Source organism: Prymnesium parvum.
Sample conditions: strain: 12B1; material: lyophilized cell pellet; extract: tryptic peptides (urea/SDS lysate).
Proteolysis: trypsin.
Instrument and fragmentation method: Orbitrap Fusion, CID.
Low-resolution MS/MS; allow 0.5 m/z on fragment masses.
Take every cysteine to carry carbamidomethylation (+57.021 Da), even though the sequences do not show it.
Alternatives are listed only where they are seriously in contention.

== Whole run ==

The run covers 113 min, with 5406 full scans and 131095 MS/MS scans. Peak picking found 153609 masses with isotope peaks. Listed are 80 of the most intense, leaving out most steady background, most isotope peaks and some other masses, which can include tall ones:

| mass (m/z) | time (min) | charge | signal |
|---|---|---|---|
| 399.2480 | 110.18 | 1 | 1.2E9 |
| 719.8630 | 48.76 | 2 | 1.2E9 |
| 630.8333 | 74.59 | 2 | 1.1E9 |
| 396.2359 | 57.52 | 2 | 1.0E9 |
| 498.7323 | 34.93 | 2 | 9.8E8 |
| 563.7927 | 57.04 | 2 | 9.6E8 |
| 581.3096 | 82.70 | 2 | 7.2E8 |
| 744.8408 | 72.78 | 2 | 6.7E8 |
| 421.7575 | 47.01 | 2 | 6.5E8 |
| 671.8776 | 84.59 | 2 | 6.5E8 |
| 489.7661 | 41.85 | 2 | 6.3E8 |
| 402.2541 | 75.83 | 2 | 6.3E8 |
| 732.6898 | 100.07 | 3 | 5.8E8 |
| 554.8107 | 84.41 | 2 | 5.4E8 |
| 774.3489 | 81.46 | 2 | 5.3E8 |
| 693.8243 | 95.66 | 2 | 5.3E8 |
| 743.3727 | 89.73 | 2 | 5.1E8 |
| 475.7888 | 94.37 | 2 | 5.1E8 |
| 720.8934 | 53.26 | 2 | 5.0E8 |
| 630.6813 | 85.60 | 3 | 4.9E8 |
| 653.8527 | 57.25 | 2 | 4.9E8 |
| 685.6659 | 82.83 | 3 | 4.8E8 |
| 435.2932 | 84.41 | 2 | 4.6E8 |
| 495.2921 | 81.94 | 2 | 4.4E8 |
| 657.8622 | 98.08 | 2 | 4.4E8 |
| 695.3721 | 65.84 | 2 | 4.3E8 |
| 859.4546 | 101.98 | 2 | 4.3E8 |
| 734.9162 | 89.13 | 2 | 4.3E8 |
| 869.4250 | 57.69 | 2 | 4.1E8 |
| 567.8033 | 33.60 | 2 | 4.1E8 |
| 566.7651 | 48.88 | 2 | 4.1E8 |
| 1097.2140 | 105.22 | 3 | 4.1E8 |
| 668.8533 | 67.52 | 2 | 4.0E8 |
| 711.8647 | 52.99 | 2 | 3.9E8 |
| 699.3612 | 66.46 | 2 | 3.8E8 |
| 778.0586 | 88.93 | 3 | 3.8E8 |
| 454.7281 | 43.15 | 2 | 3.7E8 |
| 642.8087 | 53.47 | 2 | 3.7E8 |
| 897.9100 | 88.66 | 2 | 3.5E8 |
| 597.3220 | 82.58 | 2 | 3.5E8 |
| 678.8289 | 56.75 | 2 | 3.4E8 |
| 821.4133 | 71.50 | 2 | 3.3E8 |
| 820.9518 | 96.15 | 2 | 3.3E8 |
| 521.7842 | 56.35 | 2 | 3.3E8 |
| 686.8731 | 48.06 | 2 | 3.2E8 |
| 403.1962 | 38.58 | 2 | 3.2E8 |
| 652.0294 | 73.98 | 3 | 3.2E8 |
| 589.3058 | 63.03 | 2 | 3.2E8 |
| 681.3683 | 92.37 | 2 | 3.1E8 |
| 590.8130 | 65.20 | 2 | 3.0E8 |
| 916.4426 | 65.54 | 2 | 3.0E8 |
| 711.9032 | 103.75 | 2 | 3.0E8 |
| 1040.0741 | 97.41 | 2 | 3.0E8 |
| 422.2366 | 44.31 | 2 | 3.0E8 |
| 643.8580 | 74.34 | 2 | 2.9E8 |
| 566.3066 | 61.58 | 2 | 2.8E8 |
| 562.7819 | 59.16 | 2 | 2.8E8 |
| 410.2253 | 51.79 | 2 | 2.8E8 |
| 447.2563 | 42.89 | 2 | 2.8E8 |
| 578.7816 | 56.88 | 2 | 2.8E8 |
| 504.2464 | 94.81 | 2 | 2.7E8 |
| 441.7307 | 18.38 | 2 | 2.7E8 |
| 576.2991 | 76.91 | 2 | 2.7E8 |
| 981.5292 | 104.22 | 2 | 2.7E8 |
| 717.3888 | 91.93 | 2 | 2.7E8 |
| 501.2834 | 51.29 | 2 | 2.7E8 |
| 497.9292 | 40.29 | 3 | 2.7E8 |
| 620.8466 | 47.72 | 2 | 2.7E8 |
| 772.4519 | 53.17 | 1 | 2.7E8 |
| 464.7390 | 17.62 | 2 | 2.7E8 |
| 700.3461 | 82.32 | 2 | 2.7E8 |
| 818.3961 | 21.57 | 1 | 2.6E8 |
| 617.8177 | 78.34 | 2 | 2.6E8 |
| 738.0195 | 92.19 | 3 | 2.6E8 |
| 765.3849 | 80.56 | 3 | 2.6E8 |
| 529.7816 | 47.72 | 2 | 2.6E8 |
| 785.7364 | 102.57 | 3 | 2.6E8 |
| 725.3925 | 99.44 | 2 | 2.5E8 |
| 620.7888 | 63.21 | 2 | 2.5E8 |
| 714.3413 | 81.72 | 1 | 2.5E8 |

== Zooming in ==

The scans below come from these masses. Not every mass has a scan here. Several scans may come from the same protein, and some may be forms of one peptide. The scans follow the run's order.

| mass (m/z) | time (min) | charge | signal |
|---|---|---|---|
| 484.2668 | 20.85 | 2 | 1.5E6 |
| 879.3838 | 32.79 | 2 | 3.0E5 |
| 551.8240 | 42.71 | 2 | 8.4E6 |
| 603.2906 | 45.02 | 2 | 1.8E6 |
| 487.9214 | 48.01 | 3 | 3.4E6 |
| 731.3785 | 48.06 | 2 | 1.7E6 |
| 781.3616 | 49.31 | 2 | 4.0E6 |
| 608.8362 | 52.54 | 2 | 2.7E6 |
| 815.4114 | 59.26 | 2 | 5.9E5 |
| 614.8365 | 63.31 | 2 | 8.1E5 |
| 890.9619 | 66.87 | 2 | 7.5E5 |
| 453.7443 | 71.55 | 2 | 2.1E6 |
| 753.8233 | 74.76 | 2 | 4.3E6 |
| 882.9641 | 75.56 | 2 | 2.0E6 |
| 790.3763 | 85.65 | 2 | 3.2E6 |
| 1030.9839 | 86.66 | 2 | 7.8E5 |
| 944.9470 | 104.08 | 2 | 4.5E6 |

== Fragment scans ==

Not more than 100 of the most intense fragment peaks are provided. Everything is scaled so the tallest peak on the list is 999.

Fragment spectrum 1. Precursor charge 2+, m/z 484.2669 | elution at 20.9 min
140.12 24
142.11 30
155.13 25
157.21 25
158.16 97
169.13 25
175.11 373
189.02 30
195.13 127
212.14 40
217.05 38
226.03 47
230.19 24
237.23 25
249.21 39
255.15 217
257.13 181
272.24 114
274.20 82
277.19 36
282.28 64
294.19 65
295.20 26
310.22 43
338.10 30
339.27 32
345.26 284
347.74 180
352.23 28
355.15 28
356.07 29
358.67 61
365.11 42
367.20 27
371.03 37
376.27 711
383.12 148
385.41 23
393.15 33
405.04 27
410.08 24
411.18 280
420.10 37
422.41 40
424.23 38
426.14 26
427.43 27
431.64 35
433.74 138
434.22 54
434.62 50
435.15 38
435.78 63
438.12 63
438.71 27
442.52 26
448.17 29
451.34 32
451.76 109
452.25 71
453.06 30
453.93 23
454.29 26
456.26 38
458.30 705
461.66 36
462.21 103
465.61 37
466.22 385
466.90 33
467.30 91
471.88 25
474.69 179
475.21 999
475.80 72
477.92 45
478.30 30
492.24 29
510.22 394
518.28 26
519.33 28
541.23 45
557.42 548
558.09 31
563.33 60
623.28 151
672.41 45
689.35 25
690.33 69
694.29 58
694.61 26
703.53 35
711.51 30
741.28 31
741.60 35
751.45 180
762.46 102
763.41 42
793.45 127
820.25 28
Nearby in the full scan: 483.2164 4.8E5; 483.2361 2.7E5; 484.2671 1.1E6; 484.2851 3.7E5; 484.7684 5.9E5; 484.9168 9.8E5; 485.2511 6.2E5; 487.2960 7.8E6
First choice: TDGHVIAVR (prob. 0.99)
Source protein: Acetyl-CoA carboxylase (AB1Y20_000719, A0AB34K683)
Identified fragments:
- y1-NH3, 158.16
- y1, 175.11
- b2, 217.05
- y2-NH3, 257.13
- y2 or b3, 274.20
- y3, 345.26
- y6++ or b7++, 347.74
- y7++, 376.27
- a4, 383.12
- b4-H2O, 393.15
- b4, 411.18
- y8++, 433.74
- y4, 458.30
- parent-H2O++, 475.21
- b5-H2O, 492.24
- b5, 510.22
- y5, 557.42
- b6, 623.28
- y7, 751.45
- b8, 793.45

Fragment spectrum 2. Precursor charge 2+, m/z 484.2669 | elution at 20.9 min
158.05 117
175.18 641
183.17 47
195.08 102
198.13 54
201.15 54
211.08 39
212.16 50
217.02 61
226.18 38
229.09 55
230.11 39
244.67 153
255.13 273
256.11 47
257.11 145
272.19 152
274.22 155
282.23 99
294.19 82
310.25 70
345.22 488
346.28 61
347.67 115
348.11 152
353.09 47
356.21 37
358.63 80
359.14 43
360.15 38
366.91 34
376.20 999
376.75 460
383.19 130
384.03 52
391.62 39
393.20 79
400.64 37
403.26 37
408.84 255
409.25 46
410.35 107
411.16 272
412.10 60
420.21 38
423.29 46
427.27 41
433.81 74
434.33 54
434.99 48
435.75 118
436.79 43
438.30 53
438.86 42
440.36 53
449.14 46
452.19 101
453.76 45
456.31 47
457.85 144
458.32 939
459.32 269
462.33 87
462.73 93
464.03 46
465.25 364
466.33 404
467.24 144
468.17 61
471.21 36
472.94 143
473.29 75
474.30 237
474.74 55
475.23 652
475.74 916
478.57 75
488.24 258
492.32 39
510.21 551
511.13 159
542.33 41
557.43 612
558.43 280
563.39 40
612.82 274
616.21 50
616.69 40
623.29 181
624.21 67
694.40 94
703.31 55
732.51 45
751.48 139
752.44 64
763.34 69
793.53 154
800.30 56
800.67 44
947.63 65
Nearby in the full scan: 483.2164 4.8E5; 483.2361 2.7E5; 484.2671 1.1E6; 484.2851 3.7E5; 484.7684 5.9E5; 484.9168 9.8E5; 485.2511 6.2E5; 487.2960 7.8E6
Same precursor as scan 1 and at about the same time. The peaks in common include that scan's b6, b8, y1, y3, y4, y5, y7 and y7++.
First choice: TDGHVIAVR (prob. 0.99)
Source protein: Acetyl-CoA carboxylase (AB1Y20_000719, A0AB34K683)
Identified fragments:
- y1, 175.18
- b2, 217.02
- y2-NH3 or b3-NH3, 257.11
- y2 or b3, 274.22
- y3, 345.22
- y6++ or b7++, 347.67
- y7++, 376.20
- a4, 383.19
- b4-H2O, 393.20
- b4, 411.16
- b4 iso1, 412.10
- y4-H2O, 440.36
- y4, 458.32
- y4 iso1, 459.32
- parent-H2O++, 475.74
- b5-H2O, 492.32
- b5, 510.21
- b5 iso1, 511.13
- y5, 557.43
- y5 iso1, 558.43
- b6, 623.29
- b6 iso1, 624.21
- b7 or y6, 694.40
- y7, 751.48
- y7 iso1, 752.44
- b8, 793.53

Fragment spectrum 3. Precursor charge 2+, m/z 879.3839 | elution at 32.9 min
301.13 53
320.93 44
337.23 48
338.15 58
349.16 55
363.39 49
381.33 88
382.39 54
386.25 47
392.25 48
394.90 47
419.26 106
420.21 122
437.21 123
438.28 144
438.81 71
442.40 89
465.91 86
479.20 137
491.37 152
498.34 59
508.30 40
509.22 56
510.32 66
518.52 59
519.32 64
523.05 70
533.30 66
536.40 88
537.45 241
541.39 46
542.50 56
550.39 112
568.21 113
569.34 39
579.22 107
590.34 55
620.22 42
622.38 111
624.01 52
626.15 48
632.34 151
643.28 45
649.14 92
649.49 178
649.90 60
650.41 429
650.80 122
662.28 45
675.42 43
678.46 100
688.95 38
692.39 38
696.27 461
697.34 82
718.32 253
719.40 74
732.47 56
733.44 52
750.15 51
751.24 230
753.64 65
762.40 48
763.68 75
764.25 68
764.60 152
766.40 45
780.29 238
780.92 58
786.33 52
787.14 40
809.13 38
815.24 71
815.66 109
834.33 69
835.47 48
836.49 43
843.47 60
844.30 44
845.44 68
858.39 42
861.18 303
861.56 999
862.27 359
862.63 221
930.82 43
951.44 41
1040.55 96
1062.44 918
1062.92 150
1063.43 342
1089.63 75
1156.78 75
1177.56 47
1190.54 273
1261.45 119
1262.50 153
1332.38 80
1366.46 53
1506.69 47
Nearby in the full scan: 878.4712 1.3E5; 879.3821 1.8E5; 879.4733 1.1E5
First choice: ADAPAAAQPSCPASAGCR (prob. 0.99)
Source protein: SREBP regulating gene protein (AB1Y20_016410, A0AB34ICM7)
Identified fragments:
- b4-H2O, 337.23
- y3, 392.25
- b6-H2O, 479.20
- y5-NH3, 533.30
- b7-H2O or y5, 550.39
- b7, 568.21
- b7 iso1, 569.34
- y12-H2O++, 622.38
- b8-H2O, 678.46
- b8, 696.27
- b8 iso1, 697.34
- y7, 718.32
- y7 iso1, 719.40
- y16++, 786.33
- b11, 1040.55
- y10, 1062.44
- y11, 1190.54
- y12, 1261.45

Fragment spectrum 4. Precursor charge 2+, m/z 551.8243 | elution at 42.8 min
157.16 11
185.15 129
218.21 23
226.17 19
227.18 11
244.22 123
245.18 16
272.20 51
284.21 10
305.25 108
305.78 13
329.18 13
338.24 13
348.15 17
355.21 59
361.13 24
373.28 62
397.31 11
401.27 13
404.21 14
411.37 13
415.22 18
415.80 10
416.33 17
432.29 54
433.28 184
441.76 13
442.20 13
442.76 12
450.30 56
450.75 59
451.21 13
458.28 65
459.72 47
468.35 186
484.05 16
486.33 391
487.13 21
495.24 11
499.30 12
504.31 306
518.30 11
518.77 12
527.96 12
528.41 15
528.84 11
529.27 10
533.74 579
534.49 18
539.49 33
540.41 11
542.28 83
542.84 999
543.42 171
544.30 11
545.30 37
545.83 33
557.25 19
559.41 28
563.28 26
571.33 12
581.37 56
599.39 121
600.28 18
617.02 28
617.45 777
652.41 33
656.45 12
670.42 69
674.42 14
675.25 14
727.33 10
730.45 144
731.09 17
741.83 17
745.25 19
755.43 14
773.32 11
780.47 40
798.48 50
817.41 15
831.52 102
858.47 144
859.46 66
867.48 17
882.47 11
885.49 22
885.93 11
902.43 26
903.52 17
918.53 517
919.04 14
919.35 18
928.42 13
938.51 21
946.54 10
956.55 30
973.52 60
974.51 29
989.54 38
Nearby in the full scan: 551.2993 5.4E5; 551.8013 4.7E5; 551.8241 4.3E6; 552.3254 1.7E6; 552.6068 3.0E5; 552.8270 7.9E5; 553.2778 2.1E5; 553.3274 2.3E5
First choice: IASTIIAQSAK (prob. 0.99)
Source protein: Acetyl-CoA carboxylase (AB1Y20_000719, A0AB34K683)
Identified fragments:
- b2, 185.15
- y2, 218.21
- a3, 244.22
- b3, 272.20
- y3, 305.25
- b4-H2O, 355.21
- b4, 373.28
- y4, 433.28
- a5, 458.28
- b5-H2O, 468.35
- b5, 486.33
- y5, 504.31
- parent-H2O++, 542.84
- b6-H2O, 581.37
- b6, 599.39
- b6 iso1, 600.28
- y6, 617.45
- b7-H2O, 652.41
- b7, 670.42
- y7, 730.45
- b8-H2O, 780.47
- b8, 798.48
- y8, 831.52
- b9, 885.49
- y9, 918.53
- b10-H2O, 938.51
- b10, 956.55
- y10, 989.54

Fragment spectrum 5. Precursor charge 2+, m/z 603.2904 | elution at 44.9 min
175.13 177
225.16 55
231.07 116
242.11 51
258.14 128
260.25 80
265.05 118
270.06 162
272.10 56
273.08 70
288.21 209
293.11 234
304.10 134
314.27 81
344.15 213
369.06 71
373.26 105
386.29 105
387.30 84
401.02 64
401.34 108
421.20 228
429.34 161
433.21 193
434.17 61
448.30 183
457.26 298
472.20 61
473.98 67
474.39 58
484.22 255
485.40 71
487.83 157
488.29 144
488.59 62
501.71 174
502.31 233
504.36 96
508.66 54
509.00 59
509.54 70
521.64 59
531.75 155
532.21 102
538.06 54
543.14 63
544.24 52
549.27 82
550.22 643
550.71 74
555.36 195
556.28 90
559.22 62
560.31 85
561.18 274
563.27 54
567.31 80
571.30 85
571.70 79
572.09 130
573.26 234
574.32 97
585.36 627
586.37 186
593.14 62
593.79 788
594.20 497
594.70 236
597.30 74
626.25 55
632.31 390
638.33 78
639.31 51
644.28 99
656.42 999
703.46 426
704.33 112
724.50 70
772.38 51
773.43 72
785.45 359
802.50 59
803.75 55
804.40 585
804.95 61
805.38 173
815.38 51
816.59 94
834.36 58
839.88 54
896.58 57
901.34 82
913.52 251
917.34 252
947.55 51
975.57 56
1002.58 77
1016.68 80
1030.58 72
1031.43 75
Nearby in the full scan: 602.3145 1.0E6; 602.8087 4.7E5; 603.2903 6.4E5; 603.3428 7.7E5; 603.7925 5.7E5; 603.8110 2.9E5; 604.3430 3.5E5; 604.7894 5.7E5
First choice: YEQEPGDVIR (prob. 0.99)
Source protein: Acetyl-CoA carboxylase (AB1Y20_000719, A0AB34K683)
Identified fragments:
- y1, 175.13
- a2, 265.05
- y2, 288.21
- b2, 293.11
- y3, 387.30
- b3, 421.20
- y8++, 457.26
- y4, 502.31
- b4-H2O, 532.21
- b4, 550.22
- parent-H2O++, 594.20
- y6-H2O, 638.33
- y6, 656.42
- y7, 785.45
- b8-NH3, 901.34
- y8, 913.52
- b9, 1031.43

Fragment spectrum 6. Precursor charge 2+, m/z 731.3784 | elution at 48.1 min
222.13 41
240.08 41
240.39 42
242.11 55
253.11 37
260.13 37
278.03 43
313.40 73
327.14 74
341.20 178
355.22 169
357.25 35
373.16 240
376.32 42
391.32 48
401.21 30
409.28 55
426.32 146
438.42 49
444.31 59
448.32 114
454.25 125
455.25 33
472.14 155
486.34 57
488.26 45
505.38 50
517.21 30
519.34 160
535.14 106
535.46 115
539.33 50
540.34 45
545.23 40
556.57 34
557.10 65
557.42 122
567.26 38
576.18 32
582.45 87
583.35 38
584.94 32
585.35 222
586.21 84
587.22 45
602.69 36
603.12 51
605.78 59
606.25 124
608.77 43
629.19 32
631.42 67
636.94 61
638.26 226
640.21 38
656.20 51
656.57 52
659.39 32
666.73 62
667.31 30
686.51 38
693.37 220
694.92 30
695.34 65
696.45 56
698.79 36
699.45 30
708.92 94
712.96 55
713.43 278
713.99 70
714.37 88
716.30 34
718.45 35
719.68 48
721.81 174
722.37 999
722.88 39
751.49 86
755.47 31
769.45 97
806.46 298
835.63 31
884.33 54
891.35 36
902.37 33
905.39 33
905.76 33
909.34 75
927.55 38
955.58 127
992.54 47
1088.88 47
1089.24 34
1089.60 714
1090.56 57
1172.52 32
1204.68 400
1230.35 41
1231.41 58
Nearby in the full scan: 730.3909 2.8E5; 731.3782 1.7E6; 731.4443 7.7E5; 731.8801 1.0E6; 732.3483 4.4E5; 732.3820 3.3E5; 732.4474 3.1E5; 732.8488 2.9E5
First choice: EKDPSVLSAPYAGK (prob. 0.99)
Source protein: Acetyl-CoA carboxylase (AB1Y20_000719, A0AB34K683)
Identified fragments:
- b2-H2O, 240.08
- b3-H2O, 355.22
- b3, 373.16
- y5, 535.46
- b5-H2O, 539.33
- b5, 557.42
- y6, 606.25
- b6-H2O, 638.26
- y7, 693.37
- parent-H2O++, 722.37
- b7-H2O, 751.49
- b7, 769.45
- y8, 806.46
- b9, 927.55
- y10, 992.54
- y11, 1089.60
- y11 iso1, 1090.56
- y12, 1204.68

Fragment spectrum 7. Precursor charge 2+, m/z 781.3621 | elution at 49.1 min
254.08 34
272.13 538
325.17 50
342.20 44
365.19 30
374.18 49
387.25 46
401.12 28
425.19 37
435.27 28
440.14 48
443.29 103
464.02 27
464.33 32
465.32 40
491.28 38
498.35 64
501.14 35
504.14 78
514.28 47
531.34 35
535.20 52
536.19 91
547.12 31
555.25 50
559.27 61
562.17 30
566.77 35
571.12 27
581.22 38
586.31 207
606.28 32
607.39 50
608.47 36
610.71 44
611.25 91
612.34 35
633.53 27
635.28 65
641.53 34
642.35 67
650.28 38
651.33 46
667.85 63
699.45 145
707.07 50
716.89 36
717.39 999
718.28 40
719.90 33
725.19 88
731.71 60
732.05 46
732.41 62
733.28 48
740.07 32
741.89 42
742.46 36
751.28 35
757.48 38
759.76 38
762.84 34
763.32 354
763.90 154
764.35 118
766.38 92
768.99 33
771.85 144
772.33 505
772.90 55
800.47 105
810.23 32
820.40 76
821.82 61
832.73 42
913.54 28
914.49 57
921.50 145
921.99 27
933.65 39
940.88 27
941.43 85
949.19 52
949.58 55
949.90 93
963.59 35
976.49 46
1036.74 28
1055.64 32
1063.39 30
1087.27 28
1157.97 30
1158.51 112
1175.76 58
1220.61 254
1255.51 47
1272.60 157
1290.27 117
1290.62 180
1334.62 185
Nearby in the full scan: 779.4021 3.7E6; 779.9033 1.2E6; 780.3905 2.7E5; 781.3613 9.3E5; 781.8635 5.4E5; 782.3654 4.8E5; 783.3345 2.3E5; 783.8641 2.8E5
First choice: QVNPSDTSFQADPR (prob. 0.99)
Source protein: Hemerythrin-like domain-containing protein (AB1Y20_012473, A0AB34IKY2)
Identified fragments:
- y2, 272.13
- b3-NH3, 325.17
- b3, 342.20
- y3, 387.25
- a5, 498.35
- y5, 586.31
- y11++, 611.25
- y13++, 717.39
- b7, 742.46
- parent-H2O++, 772.33
- y7, 820.40
- y8, 921.50
- b9, 976.49
- b11-NH3, 1158.51
- y11, 1220.61
- b12-H2O, 1272.60
- b12, 1290.62
- y12, 1334.62

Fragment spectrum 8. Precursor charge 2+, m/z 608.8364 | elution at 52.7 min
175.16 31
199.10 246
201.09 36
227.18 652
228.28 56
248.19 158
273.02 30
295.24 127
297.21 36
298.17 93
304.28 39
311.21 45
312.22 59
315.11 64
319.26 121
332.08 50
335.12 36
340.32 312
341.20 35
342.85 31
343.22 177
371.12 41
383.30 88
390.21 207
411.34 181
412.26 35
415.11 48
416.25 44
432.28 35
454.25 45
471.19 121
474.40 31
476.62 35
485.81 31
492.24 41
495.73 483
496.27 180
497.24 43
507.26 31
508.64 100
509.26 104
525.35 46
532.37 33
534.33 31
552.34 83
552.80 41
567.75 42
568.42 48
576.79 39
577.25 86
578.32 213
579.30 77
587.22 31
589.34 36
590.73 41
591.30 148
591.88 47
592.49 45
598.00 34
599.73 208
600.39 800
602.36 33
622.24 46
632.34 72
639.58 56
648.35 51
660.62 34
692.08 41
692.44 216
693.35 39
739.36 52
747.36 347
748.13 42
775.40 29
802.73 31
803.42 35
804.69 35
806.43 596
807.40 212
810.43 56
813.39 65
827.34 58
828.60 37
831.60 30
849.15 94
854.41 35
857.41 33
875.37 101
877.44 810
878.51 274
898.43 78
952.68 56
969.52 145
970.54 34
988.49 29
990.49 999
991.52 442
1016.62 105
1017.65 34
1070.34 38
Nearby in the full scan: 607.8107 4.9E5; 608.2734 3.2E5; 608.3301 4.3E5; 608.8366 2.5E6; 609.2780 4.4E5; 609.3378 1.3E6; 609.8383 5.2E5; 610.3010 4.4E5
First choice: ILIANNGMAATK (prob. 0.99)
Source protein: Acetyl-CoA carboxylase (AB1Y20_000719, A0AB34K683)
Identified fragments:
- a2, 199.10
- b2, 227.18
- y2, 248.19
- a3, 312.22
- y3, 319.26
- b3, 340.32
- a4, 383.30
- y4, 390.21
- b4, 411.34
- b4 iso1, 412.26
- y10++, 495.73
- b5-H2O, 507.26
- b5, 525.35
- y11++, 552.34
- y6, 578.32
- y6 iso1, 579.30
- parent-H2O++, 599.73
- y7, 692.44
- y7 iso1, 693.35
- y8, 806.43
- y8 iso1, 807.40
- b8-NH3, 810.43
- y9, 877.44
- y9 iso1, 878.51
- b9, 898.43
- b10, 969.52
- b10 iso1, 970.54
- y10, 990.49
- y10 iso1, 991.52

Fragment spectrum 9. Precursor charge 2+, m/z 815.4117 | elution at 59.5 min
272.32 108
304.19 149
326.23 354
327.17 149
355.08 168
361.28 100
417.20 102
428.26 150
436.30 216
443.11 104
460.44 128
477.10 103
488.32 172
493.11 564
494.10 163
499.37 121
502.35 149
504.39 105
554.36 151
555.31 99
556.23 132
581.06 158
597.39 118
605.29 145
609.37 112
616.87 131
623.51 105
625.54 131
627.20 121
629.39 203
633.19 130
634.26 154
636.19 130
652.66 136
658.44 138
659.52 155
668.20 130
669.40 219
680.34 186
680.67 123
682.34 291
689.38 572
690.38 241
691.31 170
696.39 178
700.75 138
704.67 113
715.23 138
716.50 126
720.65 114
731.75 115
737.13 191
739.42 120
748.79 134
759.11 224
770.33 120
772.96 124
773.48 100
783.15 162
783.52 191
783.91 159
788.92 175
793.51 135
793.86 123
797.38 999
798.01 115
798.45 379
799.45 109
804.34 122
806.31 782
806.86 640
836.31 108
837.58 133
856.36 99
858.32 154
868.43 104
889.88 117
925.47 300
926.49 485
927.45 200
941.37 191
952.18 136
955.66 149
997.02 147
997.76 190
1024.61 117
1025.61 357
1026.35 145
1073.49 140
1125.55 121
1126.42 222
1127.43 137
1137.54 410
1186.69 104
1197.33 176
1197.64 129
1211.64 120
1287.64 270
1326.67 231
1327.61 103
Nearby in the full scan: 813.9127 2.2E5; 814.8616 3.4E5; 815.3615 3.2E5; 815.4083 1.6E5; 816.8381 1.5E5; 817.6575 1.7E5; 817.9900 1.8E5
First choice: LTQYVVEDGAHLER (prob. 0.99)
Source protein: Acetyl-CoA carboxylase (AB1Y20_000719, A0AB34K683)
Identified fragments:
- y2, 304.19
- b3-NH3, 326.23
- y3, 417.20
- b4-H2O, 488.32
- y4, 554.36
- b5, 605.29
- y6, 682.34
- y7, 797.38
- parent-H2O++, 806.31
- y8, 926.49
- y8 iso1, 927.45
- y9, 1025.61
- y11, 1287.64
- b12, 1326.67
- b12 iso1, 1327.61

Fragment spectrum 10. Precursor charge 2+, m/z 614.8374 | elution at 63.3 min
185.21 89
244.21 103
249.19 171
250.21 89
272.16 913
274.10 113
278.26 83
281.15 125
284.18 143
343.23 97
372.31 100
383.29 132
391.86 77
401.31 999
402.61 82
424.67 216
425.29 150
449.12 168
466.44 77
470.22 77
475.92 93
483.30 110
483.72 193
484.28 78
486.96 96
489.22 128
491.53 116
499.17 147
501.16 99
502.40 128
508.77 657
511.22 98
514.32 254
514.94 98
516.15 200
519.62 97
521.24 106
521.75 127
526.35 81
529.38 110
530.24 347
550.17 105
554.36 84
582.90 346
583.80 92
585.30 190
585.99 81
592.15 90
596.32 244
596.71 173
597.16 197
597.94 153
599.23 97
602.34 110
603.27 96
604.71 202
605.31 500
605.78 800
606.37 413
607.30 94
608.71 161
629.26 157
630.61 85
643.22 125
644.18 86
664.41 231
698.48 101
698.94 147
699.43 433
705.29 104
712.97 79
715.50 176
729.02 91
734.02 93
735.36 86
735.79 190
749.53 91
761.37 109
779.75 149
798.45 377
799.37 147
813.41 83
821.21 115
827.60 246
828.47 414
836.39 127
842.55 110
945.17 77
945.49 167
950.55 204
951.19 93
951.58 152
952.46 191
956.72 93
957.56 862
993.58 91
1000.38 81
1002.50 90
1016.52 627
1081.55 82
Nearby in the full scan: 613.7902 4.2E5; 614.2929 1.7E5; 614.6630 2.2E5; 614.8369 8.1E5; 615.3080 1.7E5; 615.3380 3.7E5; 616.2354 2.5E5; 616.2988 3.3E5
First choice: LVAM[Oxidation]VNALEPR (prob. 0.99)
Source protein: Hemerythrin-like domain-containing protein (AB1Y20_012473, A0AB34IKY2)
Identified fragments:
- a2, 185.21
- y2, 272.16
- b3, 284.18
- y3, 401.31
- y9++, 508.77
- y4, 514.32
- b5, 530.24
- y5, 585.30
- parent-H2O++, 605.78
- y6, 699.43
- y7, 798.45
- y7 iso1, 799.37
- b8, 828.47
- y8, 945.49
- b9, 957.56
- y9, 1016.52

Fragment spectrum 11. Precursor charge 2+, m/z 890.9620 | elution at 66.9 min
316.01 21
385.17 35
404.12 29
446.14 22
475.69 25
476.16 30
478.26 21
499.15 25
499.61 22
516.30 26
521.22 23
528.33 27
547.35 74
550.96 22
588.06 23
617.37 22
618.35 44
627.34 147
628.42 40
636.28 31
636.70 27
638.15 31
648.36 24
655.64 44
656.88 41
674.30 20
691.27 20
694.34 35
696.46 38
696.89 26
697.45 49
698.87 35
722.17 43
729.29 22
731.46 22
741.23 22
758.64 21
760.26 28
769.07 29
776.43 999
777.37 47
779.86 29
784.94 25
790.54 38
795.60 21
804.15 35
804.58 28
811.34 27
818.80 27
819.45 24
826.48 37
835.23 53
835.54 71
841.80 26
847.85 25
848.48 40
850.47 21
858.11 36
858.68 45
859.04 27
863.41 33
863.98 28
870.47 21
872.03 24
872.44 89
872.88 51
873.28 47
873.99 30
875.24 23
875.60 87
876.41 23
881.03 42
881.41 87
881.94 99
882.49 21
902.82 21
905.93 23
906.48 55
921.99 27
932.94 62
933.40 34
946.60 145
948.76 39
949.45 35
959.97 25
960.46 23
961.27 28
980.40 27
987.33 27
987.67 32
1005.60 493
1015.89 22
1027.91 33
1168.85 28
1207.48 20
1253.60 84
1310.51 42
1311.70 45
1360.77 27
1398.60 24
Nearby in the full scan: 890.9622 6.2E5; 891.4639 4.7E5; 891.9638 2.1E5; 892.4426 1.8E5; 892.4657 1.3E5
First choice: IVEEGPPIAVPQQTM[Oxidation]R (prob. 0.99)
Source protein: Acetyl-CoA carboxylase (AB1Y20_000719, A0AB34K683)
Identified fragments:
- b5, 528.33
- y11++, 627.34
- a7, 694.34
- y6, 776.43
- y6 iso1, 777.37
- b8, 835.54
- y7, 875.60
- y7 iso1, 876.41
- parent-H2O++, 881.94
- b9, 906.48
- y8, 946.60
- b10, 1005.60
- y11, 1253.60

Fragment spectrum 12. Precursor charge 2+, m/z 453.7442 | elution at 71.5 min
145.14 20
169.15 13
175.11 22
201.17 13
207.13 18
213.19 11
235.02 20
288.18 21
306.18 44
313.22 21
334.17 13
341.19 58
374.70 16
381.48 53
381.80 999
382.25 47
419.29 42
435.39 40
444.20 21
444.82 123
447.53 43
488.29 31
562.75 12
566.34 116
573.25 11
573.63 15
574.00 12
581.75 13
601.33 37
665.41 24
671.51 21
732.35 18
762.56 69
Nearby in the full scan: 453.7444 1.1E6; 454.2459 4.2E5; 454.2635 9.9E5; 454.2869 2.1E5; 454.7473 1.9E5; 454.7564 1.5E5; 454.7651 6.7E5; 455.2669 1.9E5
First choice: GSPVFLMR (prob. 0.99)
Source protein: Acetyl-CoA carboxylase (AB1Y20_000719, A0AB34K683)
Identified fragments:
- y1, 175.11
- y2-H2O, 288.18
- y2, 306.18
- a4, 313.22
- b4, 341.19
- y6++, 381.80
- y3, 419.29
- parent-H2O++, 444.82
- b5, 488.29
- y4, 566.34
- b6, 601.33
- y5, 665.41
- b7, 732.35
- y6, 762.56

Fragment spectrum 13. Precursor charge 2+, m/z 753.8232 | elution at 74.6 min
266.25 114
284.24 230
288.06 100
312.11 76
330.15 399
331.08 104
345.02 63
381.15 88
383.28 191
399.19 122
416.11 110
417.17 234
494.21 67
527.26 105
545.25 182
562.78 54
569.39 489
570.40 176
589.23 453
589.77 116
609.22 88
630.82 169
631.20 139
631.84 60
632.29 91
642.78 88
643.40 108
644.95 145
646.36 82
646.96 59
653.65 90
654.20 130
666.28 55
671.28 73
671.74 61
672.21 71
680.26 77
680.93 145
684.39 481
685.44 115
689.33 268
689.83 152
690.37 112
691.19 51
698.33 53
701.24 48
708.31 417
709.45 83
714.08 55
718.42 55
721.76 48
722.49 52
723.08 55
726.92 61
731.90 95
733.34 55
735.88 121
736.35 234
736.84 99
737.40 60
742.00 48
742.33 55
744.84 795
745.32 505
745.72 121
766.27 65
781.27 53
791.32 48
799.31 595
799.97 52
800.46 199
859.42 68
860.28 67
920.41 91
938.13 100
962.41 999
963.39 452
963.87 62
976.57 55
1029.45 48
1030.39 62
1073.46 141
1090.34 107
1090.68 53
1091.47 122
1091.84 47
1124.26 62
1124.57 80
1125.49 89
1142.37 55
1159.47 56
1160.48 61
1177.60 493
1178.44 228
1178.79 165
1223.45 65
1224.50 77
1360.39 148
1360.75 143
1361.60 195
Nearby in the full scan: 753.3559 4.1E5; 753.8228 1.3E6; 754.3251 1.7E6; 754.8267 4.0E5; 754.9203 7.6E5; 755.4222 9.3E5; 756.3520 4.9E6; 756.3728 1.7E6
First choice: [Acetyl]-SAESQYDDWVHK (prob. 0.99)
Source protein: Acetyl-CoA carboxylase (AB1Y20_000719, A0AB34K683)
Identified fragments:
- y2-H2O, 266.25
- y2, 284.24
- b3-H2O, 312.11
- b3, 330.15
- y3, 383.28
- b4-H2O, 399.19
- b4, 417.17
- b5-H2O, 527.26
- b5, 545.25
- y4, 569.39
- y4 iso1, 570.40
- y9++, 589.23
- y5-H2O, 666.28
- y5, 684.39
- y5 iso1, 685.44
- y11++, 689.33
- b6, 708.31
- b6 iso1, 709.45
- parent-H2O++, 744.84
- y6, 799.31
- b8-H2O, 920.41
- y7, 962.41
- y7 iso1, 963.39
- y8-NH3, 1073.46
- b9, 1124.57
- y9-H2O, 1159.47
- y9-NH3, 1160.48
- y9, 1177.60
- y9 iso1, 1178.44
- b10, 1223.45

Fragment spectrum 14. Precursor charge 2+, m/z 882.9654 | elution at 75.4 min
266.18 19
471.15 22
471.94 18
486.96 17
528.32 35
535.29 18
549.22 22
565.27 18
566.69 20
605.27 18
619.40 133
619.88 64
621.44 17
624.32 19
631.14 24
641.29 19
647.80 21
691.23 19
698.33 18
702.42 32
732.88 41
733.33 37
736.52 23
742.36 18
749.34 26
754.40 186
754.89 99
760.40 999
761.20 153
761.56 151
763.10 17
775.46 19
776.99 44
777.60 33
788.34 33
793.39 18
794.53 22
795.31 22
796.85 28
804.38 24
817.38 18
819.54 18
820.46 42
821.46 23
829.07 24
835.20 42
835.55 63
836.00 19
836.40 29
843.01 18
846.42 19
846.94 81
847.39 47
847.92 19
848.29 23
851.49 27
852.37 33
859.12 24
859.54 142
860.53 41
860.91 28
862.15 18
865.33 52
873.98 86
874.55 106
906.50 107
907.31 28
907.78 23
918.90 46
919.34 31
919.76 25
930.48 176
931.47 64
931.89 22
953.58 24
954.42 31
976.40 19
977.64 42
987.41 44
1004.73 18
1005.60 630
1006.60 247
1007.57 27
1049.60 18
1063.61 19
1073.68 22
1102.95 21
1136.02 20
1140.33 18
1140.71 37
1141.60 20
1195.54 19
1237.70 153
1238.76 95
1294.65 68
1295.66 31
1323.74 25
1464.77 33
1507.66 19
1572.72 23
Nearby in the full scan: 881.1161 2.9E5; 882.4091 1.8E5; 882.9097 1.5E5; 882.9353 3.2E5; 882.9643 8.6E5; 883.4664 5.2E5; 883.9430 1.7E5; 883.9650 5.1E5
Compared with scan 11, the neutral mass is about 15.99 Da lighter. The peaks in common include scan 11's b5, b8, b9 and b10. Moved by the same mass, divided by the ion's charge: that scan's y6 to 760.40, y7 to 859.54, y8 to 930.48, y11 to 1237.70, y11++ to 619.40.
First choice: IVEEGPPIAVPQQTMR (prob. 0.99)
Source protein: Acetyl-CoA carboxylase (AB1Y20_000719, A0AB34K683)
Identified fragments:
- b4, 471.15
- b5, 528.32
- y4, 535.29
- y11++, 619.40
- y6, 760.40
- y6 iso1, 761.20
- y14++, 776.99
- b8, 835.55
- y7, 859.54
- y7 iso1, 860.53
- parent-H2O++, 873.98
- b9, 906.50
- b9 iso1, 907.31
- y8, 930.48
- y8 iso1, 931.47
- a10, 977.64
- b10, 1005.60
- b10 iso1, 1006.60
- y10, 1140.71
- y10 iso1, 1141.60
- y11, 1237.70
- y11 iso1, 1238.76
- y12, 1294.65
- y12 iso1, 1295.66

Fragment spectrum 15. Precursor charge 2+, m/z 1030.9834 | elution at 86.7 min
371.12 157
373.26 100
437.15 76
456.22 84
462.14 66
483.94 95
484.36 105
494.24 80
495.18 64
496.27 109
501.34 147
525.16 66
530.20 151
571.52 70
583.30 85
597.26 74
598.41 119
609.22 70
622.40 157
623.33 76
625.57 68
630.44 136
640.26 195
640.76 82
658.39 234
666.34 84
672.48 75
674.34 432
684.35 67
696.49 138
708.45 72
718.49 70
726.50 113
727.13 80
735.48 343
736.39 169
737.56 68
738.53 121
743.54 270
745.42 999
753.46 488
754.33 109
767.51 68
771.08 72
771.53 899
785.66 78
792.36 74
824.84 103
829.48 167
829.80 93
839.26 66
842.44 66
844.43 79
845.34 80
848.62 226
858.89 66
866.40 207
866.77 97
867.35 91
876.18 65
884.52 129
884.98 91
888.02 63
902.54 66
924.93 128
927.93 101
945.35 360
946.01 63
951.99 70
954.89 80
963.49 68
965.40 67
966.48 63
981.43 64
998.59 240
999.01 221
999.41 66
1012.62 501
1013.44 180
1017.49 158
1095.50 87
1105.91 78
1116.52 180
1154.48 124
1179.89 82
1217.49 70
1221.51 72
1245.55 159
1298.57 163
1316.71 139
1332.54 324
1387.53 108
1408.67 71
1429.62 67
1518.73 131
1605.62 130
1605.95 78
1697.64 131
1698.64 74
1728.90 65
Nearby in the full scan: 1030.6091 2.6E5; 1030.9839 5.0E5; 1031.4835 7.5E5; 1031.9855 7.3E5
First choice: VPCVSWSGSGVTVAPDETGR (prob. 0.99)
Source protein: Acetyl-CoA carboxylase (AB1Y20_000719, A0AB34K683)
Identified fragments:
- b4, 456.22
- y4, 462.14
- b5-H2O, 525.16
- y6, 674.34
- y7, 745.42
- y8, 844.43
- a8, 845.34
- y9, 945.35
- y19++, 981.43
- b10, 1017.49
- b11, 1116.52
- b12, 1217.49
- y13, 1245.55
- b13-H2O, 1298.57
- b13, 1316.71
- y14, 1332.54
- b14, 1387.53
- y15, 1518.73
- y16, 1605.62
- b17, 1728.90

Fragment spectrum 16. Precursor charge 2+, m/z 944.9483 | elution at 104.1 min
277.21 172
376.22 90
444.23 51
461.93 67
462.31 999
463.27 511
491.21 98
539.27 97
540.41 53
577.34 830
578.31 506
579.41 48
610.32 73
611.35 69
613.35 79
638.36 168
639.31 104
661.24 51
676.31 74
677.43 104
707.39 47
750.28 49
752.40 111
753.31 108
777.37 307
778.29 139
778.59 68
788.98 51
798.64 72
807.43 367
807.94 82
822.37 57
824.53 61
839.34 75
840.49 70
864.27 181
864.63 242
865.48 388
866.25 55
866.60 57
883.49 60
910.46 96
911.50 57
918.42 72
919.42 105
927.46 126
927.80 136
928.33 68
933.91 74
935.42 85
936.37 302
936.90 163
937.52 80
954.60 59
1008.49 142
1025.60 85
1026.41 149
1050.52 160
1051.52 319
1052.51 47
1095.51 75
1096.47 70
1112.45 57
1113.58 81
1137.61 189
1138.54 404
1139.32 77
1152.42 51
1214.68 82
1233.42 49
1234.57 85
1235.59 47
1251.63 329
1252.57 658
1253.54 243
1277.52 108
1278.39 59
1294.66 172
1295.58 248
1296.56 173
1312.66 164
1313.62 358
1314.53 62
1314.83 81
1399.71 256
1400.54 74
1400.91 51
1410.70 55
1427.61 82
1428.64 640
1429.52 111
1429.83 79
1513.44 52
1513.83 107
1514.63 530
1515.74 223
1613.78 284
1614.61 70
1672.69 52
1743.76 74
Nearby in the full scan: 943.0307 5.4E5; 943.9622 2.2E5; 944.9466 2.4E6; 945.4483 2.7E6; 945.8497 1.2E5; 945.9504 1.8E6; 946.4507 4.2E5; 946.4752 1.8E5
First choice: YIVDFNSDASTVDPFAK (prob. 0.99)
Source protein: Acetyl-CoA carboxylase (AB1Y20_000719, A0AB34K683)
Identified fragments:
- b2, 277.21
- b3, 376.22
- y4-H2O, 444.23
- y4, 462.31
- b4, 491.21
- y5, 577.34
- a5, 610.32
- b5, 638.36
- y6, 676.31
- b6, 752.40
- y7, 777.37
- y7 iso1, 778.29
- b7-NH3, 822.37
- b7, 839.34
- y8, 864.63
- y9-NH3, 918.42
- y9, 935.42
- parent-H2O++, 936.37
- b8, 954.60
- b9-NH3, 1008.49
- b9, 1025.60
- y10, 1050.52
- b10-NH3, 1095.51
- b10, 1112.45
- y11, 1137.61
- y12-NH3, 1234.57
- y12-NH3 iso1, 1235.59
- y12, 1251.63
- b12-H2O, 1294.66
- b12-NH3, 1295.58
- b12-NH3 iso1, 1296.56
- b12, 1312.66
- a13, 1399.71
- b13-NH3, 1410.70
- b13, 1427.61
- y14, 1513.83

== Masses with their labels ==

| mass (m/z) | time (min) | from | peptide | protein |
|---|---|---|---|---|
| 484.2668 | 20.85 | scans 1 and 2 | TDGHVIAVR | Acetyl-CoA carboxylase (A0AB34K683) |
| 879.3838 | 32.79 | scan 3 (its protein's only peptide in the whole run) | ADAPAAAQPSCPASAGCR | SREBP regulating gene protein (A0AB34ICM7) (rests on one peptide) |
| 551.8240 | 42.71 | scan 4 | IASTIIAQSAK | Acetyl-CoA carboxylase (A0AB34K683) |
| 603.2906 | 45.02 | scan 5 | YEQEPGDVIR | Acetyl-CoA carboxylase (A0AB34K683) |
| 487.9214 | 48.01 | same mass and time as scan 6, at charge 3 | EKDPSVLSAPYAGK | Acetyl-CoA carboxylase (A0AB34K683) |
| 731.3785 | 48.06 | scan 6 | EKDPSVLSAPYAGK | Acetyl-CoA carboxylase (A0AB34K683) |
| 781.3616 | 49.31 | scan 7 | QVNPSDTSFQADPR | Hemerythrin-like domain-containing protein (A0AB34IKY2) |
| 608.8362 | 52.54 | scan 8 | ILIANNGMAATK | Acetyl-CoA carboxylase (A0AB34K683) |
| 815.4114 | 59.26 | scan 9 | LTQYVVEDGAHLER | Acetyl-CoA carboxylase (A0AB34K683) |
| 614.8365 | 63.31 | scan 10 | LVAM[Oxidation]VNALEPR | Hemerythrin-like domain-containing protein (A0AB34IKY2) |
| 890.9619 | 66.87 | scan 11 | IVEEGPPIAVPQQTM[Oxidation]R | Acetyl-CoA carboxylase (A0AB34K683) |
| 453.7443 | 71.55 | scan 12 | GSPVFLMR | Acetyl-CoA carboxylase (A0AB34K683) |
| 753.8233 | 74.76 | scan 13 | [Acetyl]-SAESQYDDWVHK | Acetyl-CoA carboxylase (A0AB34K683) |
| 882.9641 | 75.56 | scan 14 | IVEEGPPIAVPQQTMR | Acetyl-CoA carboxylase (A0AB34K683) |
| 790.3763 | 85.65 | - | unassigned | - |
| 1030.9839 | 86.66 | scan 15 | VPCVSWSGSGVTVAPDETGR | Acetyl-CoA carboxylase (A0AB34K683) |
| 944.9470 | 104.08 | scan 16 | YIVDFNSDASTVDPFAK | Acetyl-CoA carboxylase (A0AB34K683) |

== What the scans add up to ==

- Scans 1, 2, 4, 5, 6, 8, 9, 11, 12, 13, 14, 15 and 16: 11 peptides of Acetyl-CoA carboxylase (AB1Y20_000719, A0AB34K683). These scans cover residues 2-13, 23-34, 146-176, 239-246, 283-298, 379-404, 626-635 and 648-675 of its 2154 residues.
- Scans 7 and 10: 2 peptides of Hemerythrin-like domain-containing protein (AB1Y20_012473, A0AB34IKY2). These scans cover residues 45-58 and 160-170 of its 296 residues.